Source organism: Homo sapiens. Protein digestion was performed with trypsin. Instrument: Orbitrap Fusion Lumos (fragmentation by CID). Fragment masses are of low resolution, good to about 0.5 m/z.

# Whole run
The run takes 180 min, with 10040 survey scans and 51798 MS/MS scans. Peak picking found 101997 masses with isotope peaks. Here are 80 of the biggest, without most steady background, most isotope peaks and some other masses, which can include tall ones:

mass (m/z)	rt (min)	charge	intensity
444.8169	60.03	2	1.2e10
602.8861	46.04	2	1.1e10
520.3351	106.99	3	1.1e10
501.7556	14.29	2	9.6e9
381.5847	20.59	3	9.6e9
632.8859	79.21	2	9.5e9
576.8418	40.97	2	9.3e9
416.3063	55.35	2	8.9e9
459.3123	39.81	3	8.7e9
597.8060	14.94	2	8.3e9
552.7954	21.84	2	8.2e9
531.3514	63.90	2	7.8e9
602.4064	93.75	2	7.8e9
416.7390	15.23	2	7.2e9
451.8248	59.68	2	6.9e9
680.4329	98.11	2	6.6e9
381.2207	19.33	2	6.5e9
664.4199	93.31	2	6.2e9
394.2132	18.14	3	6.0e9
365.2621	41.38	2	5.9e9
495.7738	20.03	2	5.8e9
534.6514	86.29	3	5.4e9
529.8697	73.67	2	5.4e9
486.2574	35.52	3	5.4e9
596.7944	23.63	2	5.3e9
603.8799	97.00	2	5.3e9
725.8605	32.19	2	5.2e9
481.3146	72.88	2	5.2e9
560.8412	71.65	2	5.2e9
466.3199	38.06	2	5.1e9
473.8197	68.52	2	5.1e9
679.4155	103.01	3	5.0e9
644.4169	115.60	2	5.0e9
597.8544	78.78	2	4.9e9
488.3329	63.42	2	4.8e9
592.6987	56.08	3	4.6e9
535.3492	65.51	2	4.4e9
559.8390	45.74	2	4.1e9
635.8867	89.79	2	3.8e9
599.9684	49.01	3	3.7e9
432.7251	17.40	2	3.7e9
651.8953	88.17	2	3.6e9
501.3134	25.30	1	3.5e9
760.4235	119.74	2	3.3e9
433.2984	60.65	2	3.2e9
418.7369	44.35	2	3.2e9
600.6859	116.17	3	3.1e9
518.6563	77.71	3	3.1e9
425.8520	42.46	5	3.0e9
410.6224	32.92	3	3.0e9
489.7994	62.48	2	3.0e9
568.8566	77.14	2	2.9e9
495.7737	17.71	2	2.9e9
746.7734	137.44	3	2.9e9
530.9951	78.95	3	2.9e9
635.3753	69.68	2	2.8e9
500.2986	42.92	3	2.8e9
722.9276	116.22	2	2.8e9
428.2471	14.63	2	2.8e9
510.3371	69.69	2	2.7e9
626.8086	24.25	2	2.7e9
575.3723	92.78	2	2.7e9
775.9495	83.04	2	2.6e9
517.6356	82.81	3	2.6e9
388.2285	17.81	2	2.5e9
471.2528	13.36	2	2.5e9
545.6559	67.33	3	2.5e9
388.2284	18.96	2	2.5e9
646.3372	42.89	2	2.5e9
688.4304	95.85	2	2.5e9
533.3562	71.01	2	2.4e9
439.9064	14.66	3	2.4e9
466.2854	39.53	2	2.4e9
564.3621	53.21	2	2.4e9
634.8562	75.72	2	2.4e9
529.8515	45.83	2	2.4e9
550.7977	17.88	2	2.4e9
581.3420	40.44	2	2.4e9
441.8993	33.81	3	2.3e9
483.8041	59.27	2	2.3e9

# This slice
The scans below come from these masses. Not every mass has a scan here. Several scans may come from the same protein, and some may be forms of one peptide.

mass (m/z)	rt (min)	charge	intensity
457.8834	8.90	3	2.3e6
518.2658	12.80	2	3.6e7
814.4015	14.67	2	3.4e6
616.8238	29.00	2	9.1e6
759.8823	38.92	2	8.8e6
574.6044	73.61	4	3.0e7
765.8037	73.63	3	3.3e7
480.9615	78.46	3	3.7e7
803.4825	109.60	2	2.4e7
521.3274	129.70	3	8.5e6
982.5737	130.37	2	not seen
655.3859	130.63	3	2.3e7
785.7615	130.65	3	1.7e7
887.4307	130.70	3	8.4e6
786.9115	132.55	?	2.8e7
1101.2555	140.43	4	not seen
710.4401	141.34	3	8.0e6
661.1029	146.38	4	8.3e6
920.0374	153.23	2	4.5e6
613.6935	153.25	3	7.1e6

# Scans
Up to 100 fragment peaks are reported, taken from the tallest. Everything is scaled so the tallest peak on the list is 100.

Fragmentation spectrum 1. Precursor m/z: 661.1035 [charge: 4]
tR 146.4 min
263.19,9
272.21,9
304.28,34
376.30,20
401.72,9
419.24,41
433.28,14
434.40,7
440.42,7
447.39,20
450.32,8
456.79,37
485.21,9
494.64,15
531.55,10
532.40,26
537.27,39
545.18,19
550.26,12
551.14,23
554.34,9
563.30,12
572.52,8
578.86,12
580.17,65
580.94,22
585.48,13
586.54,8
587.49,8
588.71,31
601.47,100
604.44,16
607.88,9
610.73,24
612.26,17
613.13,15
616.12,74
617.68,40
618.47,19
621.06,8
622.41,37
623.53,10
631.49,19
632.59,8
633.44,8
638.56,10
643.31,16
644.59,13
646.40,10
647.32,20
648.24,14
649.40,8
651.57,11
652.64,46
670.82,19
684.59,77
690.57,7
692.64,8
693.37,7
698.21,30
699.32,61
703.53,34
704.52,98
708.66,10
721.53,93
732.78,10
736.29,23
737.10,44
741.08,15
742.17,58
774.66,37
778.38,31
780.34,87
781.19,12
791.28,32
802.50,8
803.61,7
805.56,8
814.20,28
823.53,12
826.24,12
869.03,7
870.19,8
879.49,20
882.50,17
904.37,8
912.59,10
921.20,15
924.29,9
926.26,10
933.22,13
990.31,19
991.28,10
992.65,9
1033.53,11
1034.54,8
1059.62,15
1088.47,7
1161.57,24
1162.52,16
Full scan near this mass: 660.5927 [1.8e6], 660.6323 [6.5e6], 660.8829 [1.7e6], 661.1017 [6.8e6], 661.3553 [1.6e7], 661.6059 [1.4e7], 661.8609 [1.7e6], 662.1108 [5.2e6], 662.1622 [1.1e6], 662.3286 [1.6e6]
Interpretation: [TMT6plex]-RLLEEFVNHIQELQIMDER [0.95]
Source protein: Exocyst complex component 5 (EXOC5, O00471)
Fragment assignments: b17^3+ (780.34), b9^2+ (684.59), b8^2+ (616.12), b12^3+ (580.17), b16^3+ (742.17), y3 (419.24), b11^3+ (537.27), b9^3+ (456.79), y2 (304.28), y6 (791.28), b15^3+ (698.21), y9 (1161.57), b14^2+ (990.31), y9 iso1 (1162.52), b10^2+ (741.08), y4 (550.26), y8 (1033.53), b13^2+ (926.26), y7 (904.37), y8 iso1 (1034.54)

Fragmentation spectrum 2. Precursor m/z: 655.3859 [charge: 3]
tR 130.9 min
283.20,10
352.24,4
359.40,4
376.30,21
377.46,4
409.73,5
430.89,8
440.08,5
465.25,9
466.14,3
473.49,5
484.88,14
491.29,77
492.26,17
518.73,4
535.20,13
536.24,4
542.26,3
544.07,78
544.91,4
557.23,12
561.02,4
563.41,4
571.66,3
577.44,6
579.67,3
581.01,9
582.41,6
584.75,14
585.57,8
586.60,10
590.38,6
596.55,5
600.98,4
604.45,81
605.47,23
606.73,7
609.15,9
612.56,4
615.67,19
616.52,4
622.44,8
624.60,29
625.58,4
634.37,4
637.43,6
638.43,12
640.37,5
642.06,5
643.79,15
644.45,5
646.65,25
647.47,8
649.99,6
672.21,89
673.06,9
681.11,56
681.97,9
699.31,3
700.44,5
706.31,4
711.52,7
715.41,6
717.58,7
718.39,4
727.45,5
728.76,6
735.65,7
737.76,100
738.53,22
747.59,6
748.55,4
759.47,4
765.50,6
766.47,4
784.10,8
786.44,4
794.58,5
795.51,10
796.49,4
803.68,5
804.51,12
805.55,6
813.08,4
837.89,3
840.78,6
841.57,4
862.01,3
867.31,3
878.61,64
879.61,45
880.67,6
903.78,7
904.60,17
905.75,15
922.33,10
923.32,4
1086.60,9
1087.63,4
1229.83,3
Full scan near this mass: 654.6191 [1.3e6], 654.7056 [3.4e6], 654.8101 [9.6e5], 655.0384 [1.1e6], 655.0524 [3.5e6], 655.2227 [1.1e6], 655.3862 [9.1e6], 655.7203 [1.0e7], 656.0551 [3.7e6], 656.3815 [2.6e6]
Interpretation: [TMT6plex]-SFLSTLPGQSLIDK[TMT6plex] [0.99]
Source protein: DNA-directed RNA polymerase I subunit RPA1 (POLR1A, O95602)
Fragment assignments: b12^2+ (737.76), b11-H2O^2+ (672.21), y3 (604.45), y8^2+ (544.07), y2 (491.29), b6 (878.61), b11^2+ (681.11), b6 iso1 (879.61), b10^2+ (624.60), y3 iso1 (605.47), y1 (376.30), y2 iso1 (492.26), y5 (804.51), y8 (1086.60), b9^2+ (581.01), y4 (717.58), b5 (765.50), y5 iso1 (805.55), b3 (577.44), y4-NH3 (700.44), y8 iso1 (1087.63), b5 iso1 (766.47), y1 iso1 (377.46), y4 iso1 (718.39)

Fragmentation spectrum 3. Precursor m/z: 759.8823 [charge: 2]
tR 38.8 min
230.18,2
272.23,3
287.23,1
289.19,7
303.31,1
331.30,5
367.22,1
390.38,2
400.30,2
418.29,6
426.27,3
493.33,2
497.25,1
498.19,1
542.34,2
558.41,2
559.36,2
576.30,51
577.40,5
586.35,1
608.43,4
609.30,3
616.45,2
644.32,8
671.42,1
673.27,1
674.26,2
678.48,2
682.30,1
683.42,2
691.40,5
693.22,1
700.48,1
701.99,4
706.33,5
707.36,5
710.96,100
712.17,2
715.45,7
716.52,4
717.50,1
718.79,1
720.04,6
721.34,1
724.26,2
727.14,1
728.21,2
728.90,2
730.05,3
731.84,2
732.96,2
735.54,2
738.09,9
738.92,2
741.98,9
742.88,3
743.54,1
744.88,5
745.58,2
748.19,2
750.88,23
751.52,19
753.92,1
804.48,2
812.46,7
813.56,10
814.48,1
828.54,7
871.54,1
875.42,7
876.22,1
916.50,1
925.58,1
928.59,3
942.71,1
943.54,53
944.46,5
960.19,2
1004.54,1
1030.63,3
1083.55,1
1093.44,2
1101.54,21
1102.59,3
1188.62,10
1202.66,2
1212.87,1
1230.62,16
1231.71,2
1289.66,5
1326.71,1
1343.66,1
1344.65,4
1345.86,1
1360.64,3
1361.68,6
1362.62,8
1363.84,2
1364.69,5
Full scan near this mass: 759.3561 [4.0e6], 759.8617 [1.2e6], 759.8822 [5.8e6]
Interpretation: [TMT6plex]-TSPEAIDSAENR [0.99]
Source protein: Multifunctional protein CAD (CAD, P27708)
Fragment assignments: b7 (943.54), y5 (576.30), parent-H2O^2+ (750.88), y10 (1101.54), b10 (1230.62), y11 (1188.62), b4 (644.32), b6 (828.54), y2 (289.19), y8 (875.42), b5 (715.45), y6 (691.40), b1 (331.30), y5 iso1 (577.40), b7 iso1 (944.46), b5 iso1 (716.52), b11 (1344.65), y2-NH3 (272.23), b8 (1030.63), y10 iso1 (1102.59), a4 (616.45), y6-NH3 (674.26), b10 iso1 (1231.71), y8 iso1 (876.22)

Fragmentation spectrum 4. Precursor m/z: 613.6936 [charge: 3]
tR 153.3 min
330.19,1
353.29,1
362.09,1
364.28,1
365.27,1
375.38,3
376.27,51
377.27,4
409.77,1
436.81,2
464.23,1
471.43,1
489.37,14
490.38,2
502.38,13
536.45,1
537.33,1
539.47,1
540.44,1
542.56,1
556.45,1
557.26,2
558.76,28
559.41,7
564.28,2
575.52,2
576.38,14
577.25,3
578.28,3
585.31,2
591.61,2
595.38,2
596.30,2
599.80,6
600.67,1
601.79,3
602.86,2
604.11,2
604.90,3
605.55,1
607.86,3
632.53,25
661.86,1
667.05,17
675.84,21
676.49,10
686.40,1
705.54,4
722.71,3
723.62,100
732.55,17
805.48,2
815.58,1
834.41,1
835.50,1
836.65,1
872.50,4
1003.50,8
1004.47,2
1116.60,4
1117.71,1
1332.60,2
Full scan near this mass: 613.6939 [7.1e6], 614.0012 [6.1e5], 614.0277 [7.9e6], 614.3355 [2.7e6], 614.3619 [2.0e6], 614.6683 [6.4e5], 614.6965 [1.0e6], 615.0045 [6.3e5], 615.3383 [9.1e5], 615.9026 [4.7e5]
Interpretation: [TMT6plex]-ETLLEGMLFSLK[TMT6plex] [0.99]
Source protein: Low density lipoprotein receptor adapter protein 1 (LDLRAP1, Q5SW96)
Fragment assignments: b11-H2O^2+ or y4 (723.62), y1 (376.27), b8^2+ (558.76), b9^2+ (632.53), b10^2+ (675.84), b10-H2O^2+ (667.05), b11^2+ (732.55), y2 (489.37), y3 (576.38), b7^2+ (502.38), b7 (1003.50), y3-NH3 (559.41), y1 iso1 (377.27), b6 (872.50), y4-H2O (705.54), b8 (1116.60), parent-H2O^3+ (607.86), b6^2+ (436.81), y2 iso1 (490.38), b7 iso1 (1004.47), b8 iso1 (1117.71)

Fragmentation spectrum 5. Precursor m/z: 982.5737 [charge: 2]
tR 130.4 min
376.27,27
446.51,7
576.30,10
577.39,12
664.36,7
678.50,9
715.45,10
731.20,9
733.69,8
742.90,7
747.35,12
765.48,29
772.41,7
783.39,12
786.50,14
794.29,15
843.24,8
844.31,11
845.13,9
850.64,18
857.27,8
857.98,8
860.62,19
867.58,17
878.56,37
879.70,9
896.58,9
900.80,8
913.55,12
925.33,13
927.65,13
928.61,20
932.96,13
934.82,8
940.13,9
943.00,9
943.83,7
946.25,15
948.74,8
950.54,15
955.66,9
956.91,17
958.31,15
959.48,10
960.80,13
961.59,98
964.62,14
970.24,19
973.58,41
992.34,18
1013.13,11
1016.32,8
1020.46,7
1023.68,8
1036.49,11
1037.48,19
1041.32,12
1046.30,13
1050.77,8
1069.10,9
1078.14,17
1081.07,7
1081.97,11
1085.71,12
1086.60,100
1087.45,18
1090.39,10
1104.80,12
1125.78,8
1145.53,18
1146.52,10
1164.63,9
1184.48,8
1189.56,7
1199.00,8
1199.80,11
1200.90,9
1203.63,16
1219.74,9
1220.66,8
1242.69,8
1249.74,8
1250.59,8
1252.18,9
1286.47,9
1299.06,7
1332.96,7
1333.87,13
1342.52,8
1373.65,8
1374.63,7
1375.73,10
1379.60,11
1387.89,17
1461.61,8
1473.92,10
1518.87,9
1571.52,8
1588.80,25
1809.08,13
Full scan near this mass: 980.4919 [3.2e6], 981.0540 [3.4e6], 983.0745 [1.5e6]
Same neutral mass as scan 2, at another charge. The peaks in common include that scan's b3, b5, b6, y1 and y8.
Interpretation: [TMT6plex]-SFLSTLPGQSLIDK[TMT6plex] [0.98]
Source protein: DNA-directed RNA polymerase I subunit RPA1 (POLR1A, O95602)
Fragment assignments: y8 (1086.60), parent-H2O^2+ (973.58), b6 (878.56), b5 (765.48), y1 (376.27), b13 (1588.80), y8 iso1 (1087.45), y11 (1387.89), y5-H2O (786.50), b3 (577.39), b5-H2O (747.35), y9 (1199.80), b12 (1473.92), y9 iso1 (1200.90), b6 iso1 (879.70), a10 (1219.74), b4 (664.36)

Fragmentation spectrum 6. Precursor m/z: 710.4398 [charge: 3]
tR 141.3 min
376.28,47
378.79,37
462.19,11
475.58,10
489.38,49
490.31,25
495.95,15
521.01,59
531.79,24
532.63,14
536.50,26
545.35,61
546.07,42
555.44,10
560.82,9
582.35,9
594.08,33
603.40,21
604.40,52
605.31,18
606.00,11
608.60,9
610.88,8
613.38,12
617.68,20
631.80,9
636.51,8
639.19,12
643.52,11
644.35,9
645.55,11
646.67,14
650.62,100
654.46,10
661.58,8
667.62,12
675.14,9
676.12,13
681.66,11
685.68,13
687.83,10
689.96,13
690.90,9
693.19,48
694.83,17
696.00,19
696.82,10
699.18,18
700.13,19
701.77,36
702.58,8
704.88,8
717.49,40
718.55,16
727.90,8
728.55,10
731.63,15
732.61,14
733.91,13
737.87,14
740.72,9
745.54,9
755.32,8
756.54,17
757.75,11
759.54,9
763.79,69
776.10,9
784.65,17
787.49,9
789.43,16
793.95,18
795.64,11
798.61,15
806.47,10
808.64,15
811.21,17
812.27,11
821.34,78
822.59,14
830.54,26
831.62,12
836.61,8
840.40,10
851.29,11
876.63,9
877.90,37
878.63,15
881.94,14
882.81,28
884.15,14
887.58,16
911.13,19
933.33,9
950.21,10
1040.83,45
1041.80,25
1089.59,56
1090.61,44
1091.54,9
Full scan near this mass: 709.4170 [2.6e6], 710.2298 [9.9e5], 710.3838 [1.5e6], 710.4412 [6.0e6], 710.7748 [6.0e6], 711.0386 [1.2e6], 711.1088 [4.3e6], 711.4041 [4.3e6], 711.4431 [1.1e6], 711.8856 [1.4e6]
Interpretation: [TMT6plex]-RLAADFSVPLIIDIK[TMT6plex] [0.99]
Source protein: Multifunctional protein CAD (CAD, P27708)
Fragment assignments: b10^2+ (650.62), b13^2+ (821.34), b12^2+ (763.79), b8^2+ (545.35), y7^2+ (521.01), b8 (1089.59), y3 (604.40), y2 (489.38), y1 (376.28), y7 (1040.83), b8 iso1 (1090.61), y4 (717.49), b5^2+ (378.79), b14^2+ (877.90), b9^2+ (594.08), y5 (830.54), y7 iso1 (1041.80), y3 iso1 (605.31), b5 (756.54), y4 iso1 (718.55), b7^2+ (495.95), y5 iso1 (831.62)

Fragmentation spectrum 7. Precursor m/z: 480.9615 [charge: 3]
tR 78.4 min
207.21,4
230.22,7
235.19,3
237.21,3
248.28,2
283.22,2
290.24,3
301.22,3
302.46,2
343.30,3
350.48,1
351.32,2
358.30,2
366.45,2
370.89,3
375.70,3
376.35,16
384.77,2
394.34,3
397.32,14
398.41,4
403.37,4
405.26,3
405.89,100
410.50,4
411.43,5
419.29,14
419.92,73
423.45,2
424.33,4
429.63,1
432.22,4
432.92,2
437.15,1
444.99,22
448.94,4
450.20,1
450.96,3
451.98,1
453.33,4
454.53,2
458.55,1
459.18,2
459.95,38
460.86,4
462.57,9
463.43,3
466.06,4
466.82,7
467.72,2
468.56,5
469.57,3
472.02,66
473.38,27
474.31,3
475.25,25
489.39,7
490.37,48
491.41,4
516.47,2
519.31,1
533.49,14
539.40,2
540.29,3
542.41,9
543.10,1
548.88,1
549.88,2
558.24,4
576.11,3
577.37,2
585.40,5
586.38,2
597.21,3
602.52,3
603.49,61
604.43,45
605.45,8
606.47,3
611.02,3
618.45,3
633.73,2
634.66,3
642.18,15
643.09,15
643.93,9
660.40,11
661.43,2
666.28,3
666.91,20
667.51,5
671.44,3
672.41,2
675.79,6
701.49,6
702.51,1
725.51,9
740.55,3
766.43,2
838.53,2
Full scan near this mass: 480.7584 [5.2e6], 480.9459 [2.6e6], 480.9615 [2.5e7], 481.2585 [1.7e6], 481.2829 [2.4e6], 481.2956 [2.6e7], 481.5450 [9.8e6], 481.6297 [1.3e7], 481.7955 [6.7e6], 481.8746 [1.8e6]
Interpretation: [TMT6plex]-IFNPHLNK[TMT6plex] [0.99]
Source protein: Transcription cofactor vestigial-like protein 4 (VGLL4, Q14135)
Fragment assignments: b5^2+ (419.92), y3 (603.49), y2 or b2 (490.37), y2-NH3 (473.38), parent-H2O^3+ (475.25), y1 (376.35), y5^2+ (419.29), b7^2+ (533.49), b4 (701.49), y3-H2O (585.40), y2-NH3 iso1 (474.31), y4 (740.55), b1 (343.30), b5 (838.53), b4 iso1 (702.51)

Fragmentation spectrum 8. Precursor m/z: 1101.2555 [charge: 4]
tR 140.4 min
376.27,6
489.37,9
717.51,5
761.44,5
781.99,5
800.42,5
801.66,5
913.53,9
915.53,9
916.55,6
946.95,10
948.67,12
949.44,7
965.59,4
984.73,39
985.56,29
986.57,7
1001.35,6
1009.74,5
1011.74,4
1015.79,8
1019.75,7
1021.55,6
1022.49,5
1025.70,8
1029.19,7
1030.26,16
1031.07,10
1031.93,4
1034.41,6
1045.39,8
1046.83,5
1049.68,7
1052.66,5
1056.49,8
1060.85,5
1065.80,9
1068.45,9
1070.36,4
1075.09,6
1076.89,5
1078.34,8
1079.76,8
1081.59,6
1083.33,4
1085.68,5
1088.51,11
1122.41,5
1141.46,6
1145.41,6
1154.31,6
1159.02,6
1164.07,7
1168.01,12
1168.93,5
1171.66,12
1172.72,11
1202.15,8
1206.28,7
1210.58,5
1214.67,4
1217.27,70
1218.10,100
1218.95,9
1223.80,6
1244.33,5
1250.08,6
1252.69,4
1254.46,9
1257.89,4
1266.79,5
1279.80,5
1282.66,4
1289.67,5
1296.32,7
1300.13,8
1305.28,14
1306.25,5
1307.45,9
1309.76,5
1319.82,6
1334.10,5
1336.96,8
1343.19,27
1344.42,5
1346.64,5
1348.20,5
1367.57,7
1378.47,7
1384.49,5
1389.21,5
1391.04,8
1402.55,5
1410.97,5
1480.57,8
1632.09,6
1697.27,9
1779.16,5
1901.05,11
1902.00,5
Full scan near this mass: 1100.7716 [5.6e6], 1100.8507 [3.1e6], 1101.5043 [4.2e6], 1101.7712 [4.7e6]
Interpretation: [TMT6plex]-SLEELADEHDLGEDIYDC[Carbamidomethyl]VPC[Carbamidomethyl]EDGGDDIYEDIIK[TMT6plex] with an M+2 precursor [0.90]
Source protein: Guanine nucleotide exchange factor VAV2 (VAV2, P52735)
Fragment assignments: b19^2+ (1217.27), y15^2+ (984.73), b16^2+ (1030.26), b18^2+ (1168.01), b15^2+ (948.67), y18^2+ (1171.66), a8 (1088.51), y2 (489.37), y1 (376.27), y20^2+ (1309.76), y4 (717.51), y6 (1009.74)

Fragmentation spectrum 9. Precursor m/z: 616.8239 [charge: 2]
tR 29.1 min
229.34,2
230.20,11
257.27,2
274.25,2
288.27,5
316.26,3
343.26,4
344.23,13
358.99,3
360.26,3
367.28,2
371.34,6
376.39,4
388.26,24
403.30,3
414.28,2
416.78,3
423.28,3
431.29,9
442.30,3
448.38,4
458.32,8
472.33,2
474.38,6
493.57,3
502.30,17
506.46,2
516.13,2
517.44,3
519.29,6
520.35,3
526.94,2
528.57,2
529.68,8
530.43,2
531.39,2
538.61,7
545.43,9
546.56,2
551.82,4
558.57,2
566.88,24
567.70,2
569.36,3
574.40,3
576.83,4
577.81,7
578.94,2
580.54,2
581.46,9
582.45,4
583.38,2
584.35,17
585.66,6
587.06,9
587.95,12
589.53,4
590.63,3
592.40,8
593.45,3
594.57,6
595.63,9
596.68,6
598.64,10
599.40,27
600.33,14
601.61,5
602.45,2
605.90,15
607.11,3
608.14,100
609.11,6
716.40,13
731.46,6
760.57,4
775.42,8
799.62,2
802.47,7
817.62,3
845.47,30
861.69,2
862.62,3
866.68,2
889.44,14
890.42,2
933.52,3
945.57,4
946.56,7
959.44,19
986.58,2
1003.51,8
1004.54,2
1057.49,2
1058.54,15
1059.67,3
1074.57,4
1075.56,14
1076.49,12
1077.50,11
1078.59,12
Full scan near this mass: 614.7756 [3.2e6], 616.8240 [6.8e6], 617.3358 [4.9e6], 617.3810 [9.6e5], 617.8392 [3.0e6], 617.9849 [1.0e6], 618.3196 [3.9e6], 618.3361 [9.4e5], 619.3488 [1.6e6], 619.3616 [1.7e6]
Interpretation: [TMT6plex]-NSADVENVR [0.99]
Source protein: Transmembrane protein 131 (TMEM131, Q92545)
Fragment assignments: parent-H2O^2+ (608.14), b6 (845.47), b4-H2O or y5-NH3 (599.40), y3 (388.26), b7 (959.44), b3 (502.30), b8 (1058.54), y8 (889.44), b1 (344.23), b5 (716.40), b2 (431.29), y7 (802.47), y6 (731.46), a3 (474.38), a2 (403.30), b8 iso1 (1059.67), a1 (316.26), y8 iso1 (890.42), y2 (274.25), b2-NH3 (414.28)

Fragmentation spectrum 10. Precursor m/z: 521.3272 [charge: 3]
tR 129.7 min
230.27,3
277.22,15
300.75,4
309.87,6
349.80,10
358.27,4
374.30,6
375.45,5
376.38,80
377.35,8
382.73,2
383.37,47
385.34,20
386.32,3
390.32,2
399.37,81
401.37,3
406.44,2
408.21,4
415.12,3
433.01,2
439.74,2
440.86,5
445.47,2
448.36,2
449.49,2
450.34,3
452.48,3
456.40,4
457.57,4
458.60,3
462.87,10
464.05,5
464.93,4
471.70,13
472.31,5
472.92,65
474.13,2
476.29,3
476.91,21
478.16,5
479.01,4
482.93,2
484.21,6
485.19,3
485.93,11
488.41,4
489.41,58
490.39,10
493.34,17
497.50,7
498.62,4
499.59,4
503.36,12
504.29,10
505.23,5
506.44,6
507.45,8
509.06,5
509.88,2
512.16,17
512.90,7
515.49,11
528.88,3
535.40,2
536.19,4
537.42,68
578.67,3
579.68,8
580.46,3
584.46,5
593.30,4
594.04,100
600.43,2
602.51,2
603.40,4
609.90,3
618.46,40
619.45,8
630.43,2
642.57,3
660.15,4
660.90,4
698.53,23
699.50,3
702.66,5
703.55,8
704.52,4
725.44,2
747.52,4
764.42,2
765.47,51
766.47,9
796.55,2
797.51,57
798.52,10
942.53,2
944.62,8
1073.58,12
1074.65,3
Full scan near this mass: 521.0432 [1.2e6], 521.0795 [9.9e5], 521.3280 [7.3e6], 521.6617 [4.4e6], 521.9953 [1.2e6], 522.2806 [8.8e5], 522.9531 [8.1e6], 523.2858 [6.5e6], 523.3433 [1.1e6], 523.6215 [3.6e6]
Interpretation: [TMT6plex]-LIQNVFEIK[TMT6plex] [0.99]
Source protein: Exocyst complex component 5 (EXOC5, O00471)
Fragment assignments: b8^2+ (594.04), b5^2+ (399.37), y1 (376.38), b7^2+ (537.42), b6^2+ (472.92), y2 (489.41), b5 (797.51), y4 (765.47), y4^2+ (383.37), y3 (618.46), b4 (698.53), b7 (1073.58), parent-H2O^3+ (515.49), b4^2+ (349.80), y2 iso1 (490.39), b5 iso1 (798.52), y4 iso1 (766.47), y3 iso1 (619.45), b6 (944.62), y1 iso1 (377.35), b3 (584.46), b2 (456.40), y1-H2O (358.27), b4 iso1 (699.50), b7 iso1 (1074.65)

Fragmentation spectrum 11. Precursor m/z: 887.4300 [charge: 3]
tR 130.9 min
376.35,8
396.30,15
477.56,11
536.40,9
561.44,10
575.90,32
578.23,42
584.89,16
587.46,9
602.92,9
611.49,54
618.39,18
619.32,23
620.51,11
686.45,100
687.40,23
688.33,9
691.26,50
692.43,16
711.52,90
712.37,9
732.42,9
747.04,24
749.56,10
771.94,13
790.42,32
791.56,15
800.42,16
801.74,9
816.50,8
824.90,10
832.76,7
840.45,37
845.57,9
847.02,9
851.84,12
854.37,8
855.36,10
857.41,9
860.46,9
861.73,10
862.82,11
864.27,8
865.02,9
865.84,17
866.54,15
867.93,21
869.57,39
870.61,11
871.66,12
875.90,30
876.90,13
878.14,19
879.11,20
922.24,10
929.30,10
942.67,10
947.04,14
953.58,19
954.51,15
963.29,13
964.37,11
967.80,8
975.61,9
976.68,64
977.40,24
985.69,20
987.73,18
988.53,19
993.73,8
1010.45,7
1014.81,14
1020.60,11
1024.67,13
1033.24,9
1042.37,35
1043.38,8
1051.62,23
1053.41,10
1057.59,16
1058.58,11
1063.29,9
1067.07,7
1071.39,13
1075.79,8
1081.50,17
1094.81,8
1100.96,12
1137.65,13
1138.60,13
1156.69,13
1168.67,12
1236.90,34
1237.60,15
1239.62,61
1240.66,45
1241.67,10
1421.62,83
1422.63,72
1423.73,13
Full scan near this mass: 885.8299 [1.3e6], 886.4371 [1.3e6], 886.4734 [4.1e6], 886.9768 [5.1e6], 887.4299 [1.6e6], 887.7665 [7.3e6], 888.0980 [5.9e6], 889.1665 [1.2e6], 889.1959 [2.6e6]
Interpretation: [TMT6plex]-MPEVPGLQSAPSC[Carbamidomethyl]WTVLC[Carbamidomethyl]QDR [0.98]
Source protein: Vacuolar protein sorting-associated protein 16 homolog (VPS16, Q9H269)
Fragment assignments: b4 (686.45), y11^2+ (711.52), y11 (1421.62), y11 iso1 (1422.63), b16-H2O^2+ (976.68), b10 (1239.62), b10-H2O^2+ (611.49), y5 (691.26), b10 iso1 (1240.66), y4 (578.23), b6 (840.45), b17^2+ (1042.37), y6 (790.42), y12^2+ (747.04), b4 iso1 (687.40), y9^2+ (619.32), b16^2+ (985.69), b7 (953.58), b8 (1081.50), y5 iso1 (692.43), y6 iso1 (791.56), y9 (1237.60), b9 (1168.67), y14^2+ (854.37)

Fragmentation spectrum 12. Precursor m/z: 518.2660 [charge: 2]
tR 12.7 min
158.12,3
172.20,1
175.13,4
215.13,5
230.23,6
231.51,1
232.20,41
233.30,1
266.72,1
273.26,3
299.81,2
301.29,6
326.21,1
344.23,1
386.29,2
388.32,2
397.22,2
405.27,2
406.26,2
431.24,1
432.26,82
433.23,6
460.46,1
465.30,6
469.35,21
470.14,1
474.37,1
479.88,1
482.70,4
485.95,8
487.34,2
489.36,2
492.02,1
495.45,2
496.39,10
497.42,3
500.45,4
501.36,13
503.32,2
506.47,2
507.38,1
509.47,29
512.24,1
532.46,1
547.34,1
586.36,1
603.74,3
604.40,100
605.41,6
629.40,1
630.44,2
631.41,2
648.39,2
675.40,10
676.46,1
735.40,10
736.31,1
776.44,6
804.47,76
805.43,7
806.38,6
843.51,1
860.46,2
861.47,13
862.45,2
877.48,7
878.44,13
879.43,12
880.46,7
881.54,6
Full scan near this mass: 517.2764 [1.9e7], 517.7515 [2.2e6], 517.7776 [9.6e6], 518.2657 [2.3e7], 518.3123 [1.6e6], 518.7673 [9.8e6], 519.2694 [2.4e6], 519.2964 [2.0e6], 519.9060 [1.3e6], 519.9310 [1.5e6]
Interpretation: [TMT6plex]-ASTDAEGR [0.99]
Source protein: BTB/POZ domain-containing protein KCTD14 (KCTD14, Q9BQ13)
Fragment assignments: b4 (604.40), y4 (432.26), b6 (804.47), y2 (232.20), parent-H2O^2+ (509.47), b7 (861.47), y7 (735.40), b5 (675.40), b6 iso1 (805.43), a6 (776.44), b1 (301.29), y4 iso1 (433.23), b4 iso1 (605.41), y2-NH3 (215.13), y1 (175.13), y1-NH3 (158.12), a1 (273.26), y6 (648.39), b3 (489.36), y6-H2O (630.44), b2 (388.32), b7 iso1 (862.45), b5 iso1 (676.46), y7 iso1 (736.31)

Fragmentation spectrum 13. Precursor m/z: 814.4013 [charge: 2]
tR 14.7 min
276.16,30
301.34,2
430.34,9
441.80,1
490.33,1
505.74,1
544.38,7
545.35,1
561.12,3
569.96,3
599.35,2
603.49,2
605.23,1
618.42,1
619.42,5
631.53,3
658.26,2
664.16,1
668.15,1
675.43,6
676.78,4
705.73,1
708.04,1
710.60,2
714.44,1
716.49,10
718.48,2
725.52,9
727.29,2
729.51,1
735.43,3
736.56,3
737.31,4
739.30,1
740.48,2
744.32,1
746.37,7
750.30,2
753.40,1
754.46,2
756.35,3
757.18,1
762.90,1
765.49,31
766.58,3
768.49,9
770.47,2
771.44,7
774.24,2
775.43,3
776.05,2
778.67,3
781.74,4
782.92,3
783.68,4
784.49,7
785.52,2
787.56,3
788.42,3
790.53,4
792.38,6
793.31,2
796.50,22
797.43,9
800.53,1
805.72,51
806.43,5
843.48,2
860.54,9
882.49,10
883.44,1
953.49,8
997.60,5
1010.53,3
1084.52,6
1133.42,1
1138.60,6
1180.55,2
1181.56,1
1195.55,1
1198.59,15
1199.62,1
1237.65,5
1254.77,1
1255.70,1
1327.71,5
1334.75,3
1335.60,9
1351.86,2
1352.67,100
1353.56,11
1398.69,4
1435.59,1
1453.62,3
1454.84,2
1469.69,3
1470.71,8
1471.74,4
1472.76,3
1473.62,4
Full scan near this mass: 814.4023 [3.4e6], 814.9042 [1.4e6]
Interpretation: [TMT6plex]-AENSHNAGQVDTR [0.99]
Source protein: Ankyrin repeat and KH domain-containing protein 1 (ANKHD1, Q8IWZ3)
Fragment assignments: b11 (1352.67), parent-H2O^2+ (805.72), y2 (276.16), y11 (1198.59), b11 iso1 (1353.56), b6 (882.49), b5 (768.49), b2 (430.34), b11-NH3 (1335.60), y8 (860.54), b7 (953.49), y7 (746.37), b3 (544.38), b9 (1138.60), y10 (1084.52), y6 (675.43), y9 (997.60), b10 (1237.65), y12 (1327.71), b4 (631.53), b8 (1010.53), b12 (1453.62), b11-H2O (1334.75), b1 (301.34), a5 (740.48), y11 iso1 (1199.62), b3 iso1 (545.35), b6 iso1 (883.44)

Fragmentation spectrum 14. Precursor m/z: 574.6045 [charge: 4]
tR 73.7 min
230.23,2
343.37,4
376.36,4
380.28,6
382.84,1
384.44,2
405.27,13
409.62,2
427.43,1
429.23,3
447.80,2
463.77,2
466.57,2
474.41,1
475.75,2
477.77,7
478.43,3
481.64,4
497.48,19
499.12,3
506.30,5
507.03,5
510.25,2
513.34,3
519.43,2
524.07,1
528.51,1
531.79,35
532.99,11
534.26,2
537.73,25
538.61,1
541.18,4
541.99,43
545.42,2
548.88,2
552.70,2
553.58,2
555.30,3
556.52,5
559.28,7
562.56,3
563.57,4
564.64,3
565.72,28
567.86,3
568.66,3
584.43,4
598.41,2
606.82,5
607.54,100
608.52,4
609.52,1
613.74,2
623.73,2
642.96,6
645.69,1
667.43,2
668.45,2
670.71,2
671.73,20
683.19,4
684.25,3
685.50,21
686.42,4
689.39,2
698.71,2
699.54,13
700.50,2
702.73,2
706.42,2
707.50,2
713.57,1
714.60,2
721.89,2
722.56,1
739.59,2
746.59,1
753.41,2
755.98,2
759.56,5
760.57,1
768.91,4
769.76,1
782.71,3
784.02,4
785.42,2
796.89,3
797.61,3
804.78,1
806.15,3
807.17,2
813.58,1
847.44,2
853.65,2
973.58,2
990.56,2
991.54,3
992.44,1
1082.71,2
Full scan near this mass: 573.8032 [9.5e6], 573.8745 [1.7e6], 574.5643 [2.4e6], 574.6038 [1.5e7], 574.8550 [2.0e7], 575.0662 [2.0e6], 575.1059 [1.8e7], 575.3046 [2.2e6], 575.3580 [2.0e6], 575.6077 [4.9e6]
Interpretation: [TMT6plex]-QLLTPATGAPK[TMT6plex]PQGTK[TMT6plex] [0.99]
Source protein: DNA-directed RNA polymerase I subunit RPA1 (POLR1A, O95602)
Fragment assignments: y7^2+ (607.54), b9^2+ (541.99), y12-H2O^3+ (531.79), y12^3+ (537.73), b4 (685.50), y9^2+ (671.73), b8-H2O^2+ (497.48), y8^2+ (642.96), y5 (759.56), a3 (556.52), y1 (376.36), b3 (584.43), b4 iso1 (686.42), b5 (782.71), y12^2+ (806.15), b4-NH3 (668.45), b6 (853.65), y5 iso1 (760.57)

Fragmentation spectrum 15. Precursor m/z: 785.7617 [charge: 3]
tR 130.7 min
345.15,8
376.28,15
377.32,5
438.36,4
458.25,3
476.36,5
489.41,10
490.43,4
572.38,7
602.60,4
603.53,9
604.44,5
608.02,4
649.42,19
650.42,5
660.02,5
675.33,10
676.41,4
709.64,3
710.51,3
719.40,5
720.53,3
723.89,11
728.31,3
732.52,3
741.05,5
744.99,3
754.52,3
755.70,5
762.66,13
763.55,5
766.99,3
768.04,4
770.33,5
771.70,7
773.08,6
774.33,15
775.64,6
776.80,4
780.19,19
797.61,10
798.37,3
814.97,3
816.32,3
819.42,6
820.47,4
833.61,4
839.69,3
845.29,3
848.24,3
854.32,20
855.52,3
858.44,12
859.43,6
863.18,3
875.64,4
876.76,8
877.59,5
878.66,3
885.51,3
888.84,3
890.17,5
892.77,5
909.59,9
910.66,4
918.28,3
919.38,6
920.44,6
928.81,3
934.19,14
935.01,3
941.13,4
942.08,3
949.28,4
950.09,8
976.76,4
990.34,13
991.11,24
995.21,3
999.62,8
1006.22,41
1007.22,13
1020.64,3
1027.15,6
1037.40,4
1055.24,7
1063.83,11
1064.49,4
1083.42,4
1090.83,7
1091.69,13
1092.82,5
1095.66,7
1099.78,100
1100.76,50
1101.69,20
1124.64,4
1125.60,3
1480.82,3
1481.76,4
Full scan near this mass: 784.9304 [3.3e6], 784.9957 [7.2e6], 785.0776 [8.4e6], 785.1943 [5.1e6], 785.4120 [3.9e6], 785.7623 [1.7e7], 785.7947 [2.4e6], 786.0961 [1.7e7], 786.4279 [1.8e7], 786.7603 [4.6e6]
Interpretation: [TMT6plex]-DINFRPQMSQFLC[Carbamidomethyl]LK[TMT6plex] [0.99]
Source protein: Guanine nucleotide exchange factor VAV2 (VAV2, P52735)
Fragment assignments: y14^2+ (1006.22), b12^2+ (854.32), parent-H2O^3+ (780.19), y3 (649.42), y1 (376.28), b13^2+ (934.19), b14^2+ (990.34), y4 (762.66), b5-NH3 (858.44), b10^2+ (723.89), b11^2+ (797.61), y2 (489.41), y5 (909.59), b1 (345.15), b3 (572.38), b5-NH3 iso1 (859.43), y3 iso1 (650.42), b9^2+ (660.02), y1 iso1 (377.32), y4 iso1 (763.55), b4 (719.40), y10^2+ (741.05), y5 iso1 (910.66), y2 iso1 (490.43), b5 (875.64), y7 (1124.64), y6-NH3 (1020.64), y10 (1480.82), y7 iso1 (1125.60), b2 (458.25)

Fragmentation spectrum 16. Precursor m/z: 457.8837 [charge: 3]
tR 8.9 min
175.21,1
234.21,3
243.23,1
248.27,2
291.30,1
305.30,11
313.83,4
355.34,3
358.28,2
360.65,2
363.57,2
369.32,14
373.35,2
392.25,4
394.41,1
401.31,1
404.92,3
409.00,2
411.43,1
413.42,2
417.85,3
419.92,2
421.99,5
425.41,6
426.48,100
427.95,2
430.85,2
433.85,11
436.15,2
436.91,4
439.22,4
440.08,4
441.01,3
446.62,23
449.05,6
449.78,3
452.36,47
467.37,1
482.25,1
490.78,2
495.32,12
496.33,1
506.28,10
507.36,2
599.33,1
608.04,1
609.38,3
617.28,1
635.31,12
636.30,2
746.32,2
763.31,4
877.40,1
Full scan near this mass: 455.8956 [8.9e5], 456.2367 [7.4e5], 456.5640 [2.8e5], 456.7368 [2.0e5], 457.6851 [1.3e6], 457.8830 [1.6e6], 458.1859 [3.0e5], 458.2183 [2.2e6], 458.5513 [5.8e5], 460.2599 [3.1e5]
Interpretation: [TMT6plex]-QHNQENGC[Carbamidomethyl]R [0.99]
Source protein: HAUS augmin-like complex subunit 6 (HAUS6, Q7Z4H7)
Fragment assignments: parent-H2O^3+ (452.36), b4^2+ (369.32), y5 (635.31), b2 (495.32), b5^2+ (433.85), b3^2+ (305.30), y4 (506.28), y6 (763.31), y7^2+ (439.22), y3 (392.25), b3 (609.38), b2^2+ (248.27), b6^2+ (490.78), b1 (358.28), y4 iso1 (507.36), y5 iso1 (636.30), b2 iso1 (496.33), y7 (877.40)

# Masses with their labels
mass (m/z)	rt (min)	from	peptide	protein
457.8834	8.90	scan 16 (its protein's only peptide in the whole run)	[TMT6plex]-QHNQENGC[Carbamidomethyl]R	HAUS6 (rests on one peptide)
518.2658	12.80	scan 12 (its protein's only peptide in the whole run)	[TMT6plex]-ASTDAEGR	KCTD14 (rests on one peptide)
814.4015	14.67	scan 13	[TMT6plex]-AENSHNAGQVDTR	ANKHD1
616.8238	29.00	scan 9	[TMT6plex]-NSADVENVR	TMEM131
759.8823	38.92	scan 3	[TMT6plex]-TSPEAIDSAENR	CAD
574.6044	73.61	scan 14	[TMT6plex]-QLLTPATGAPK[TMT6plex]PQGTK[TMT6plex]	POLR1A
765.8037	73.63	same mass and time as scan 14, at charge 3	[TMT6plex]-QLLTPATGAPK[TMT6plex]PQGTK[TMT6plex]	POLR1A
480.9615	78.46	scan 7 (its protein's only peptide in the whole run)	[TMT6plex]-IFNPHLNK[TMT6plex]	VGLL4 (rests on one peptide)
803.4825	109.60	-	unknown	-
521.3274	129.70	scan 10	[TMT6plex]-LIQNVFEIK[TMT6plex]	EXOC5
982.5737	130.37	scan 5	[TMT6plex]-SFLSTLPGQSLIDK[TMT6plex]	POLR1A
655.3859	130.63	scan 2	[TMT6plex]-SFLSTLPGQSLIDK[TMT6plex]	POLR1A
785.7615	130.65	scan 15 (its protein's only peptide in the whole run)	[TMT6plex]-DINFRPQMSQFLC[Carbamidomethyl]LK[TMT6plex]	VAV2 (rests on one peptide)
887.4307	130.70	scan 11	[TMT6plex]-MPEVPGLQSAPSC[Carbamidomethyl]WTVLC[Carbamidomethyl]QDR	VPS16
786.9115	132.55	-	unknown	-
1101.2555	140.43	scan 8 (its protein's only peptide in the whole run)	[TMT6plex]-SLEELADEHDLGEDIYDC[Carbamidomethyl]VPC[Carbamidomethyl]EDGGDDIYEDIIK[TMT6plex] with an M+2 precursor	VAV2 (rests on one peptide)
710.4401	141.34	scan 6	[TMT6plex]-RLAADFSVPLIIDIK[TMT6plex]	CAD
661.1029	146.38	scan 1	[TMT6plex]-RLLEEFVNHIQELQIMDER	EXOC5
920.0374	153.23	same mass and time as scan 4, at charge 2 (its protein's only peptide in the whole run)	[TMT6plex]-ETLLEGMLFSLK[TMT6plex]	LDLRAP1 (rests on one peptide)
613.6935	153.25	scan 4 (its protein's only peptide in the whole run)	[TMT6plex]-ETLLEGMLFSLK[TMT6plex]	LDLRAP1 (rests on one peptide)

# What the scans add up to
- Scans 1 and 10: 2 peptides of Exocyst complex component 5 (EXOC5, O00471). These scans cover residues 41-59 and 275-283 of its 708 residues.
- Scans 2, 5 and 14: 2 peptides of DNA-directed RNA polymerase I subunit RPA1 (POLR1A, O95602). These scans cover residues 373-386 and 521-536 of its 1720 residues.
- Scans 3 and 6: 2 peptides of Multifunctional protein CAD (CAD, P27708). These scans cover residues 1037-1048 and 1417-1431 of its 2225 residues.
- Scans 8 and 15: 2 peptides of Guanine nucleotide exchange factor VAV2 (VAV2, P52735). These scans cover residues 59-73 and 144-177 of its 878 residues.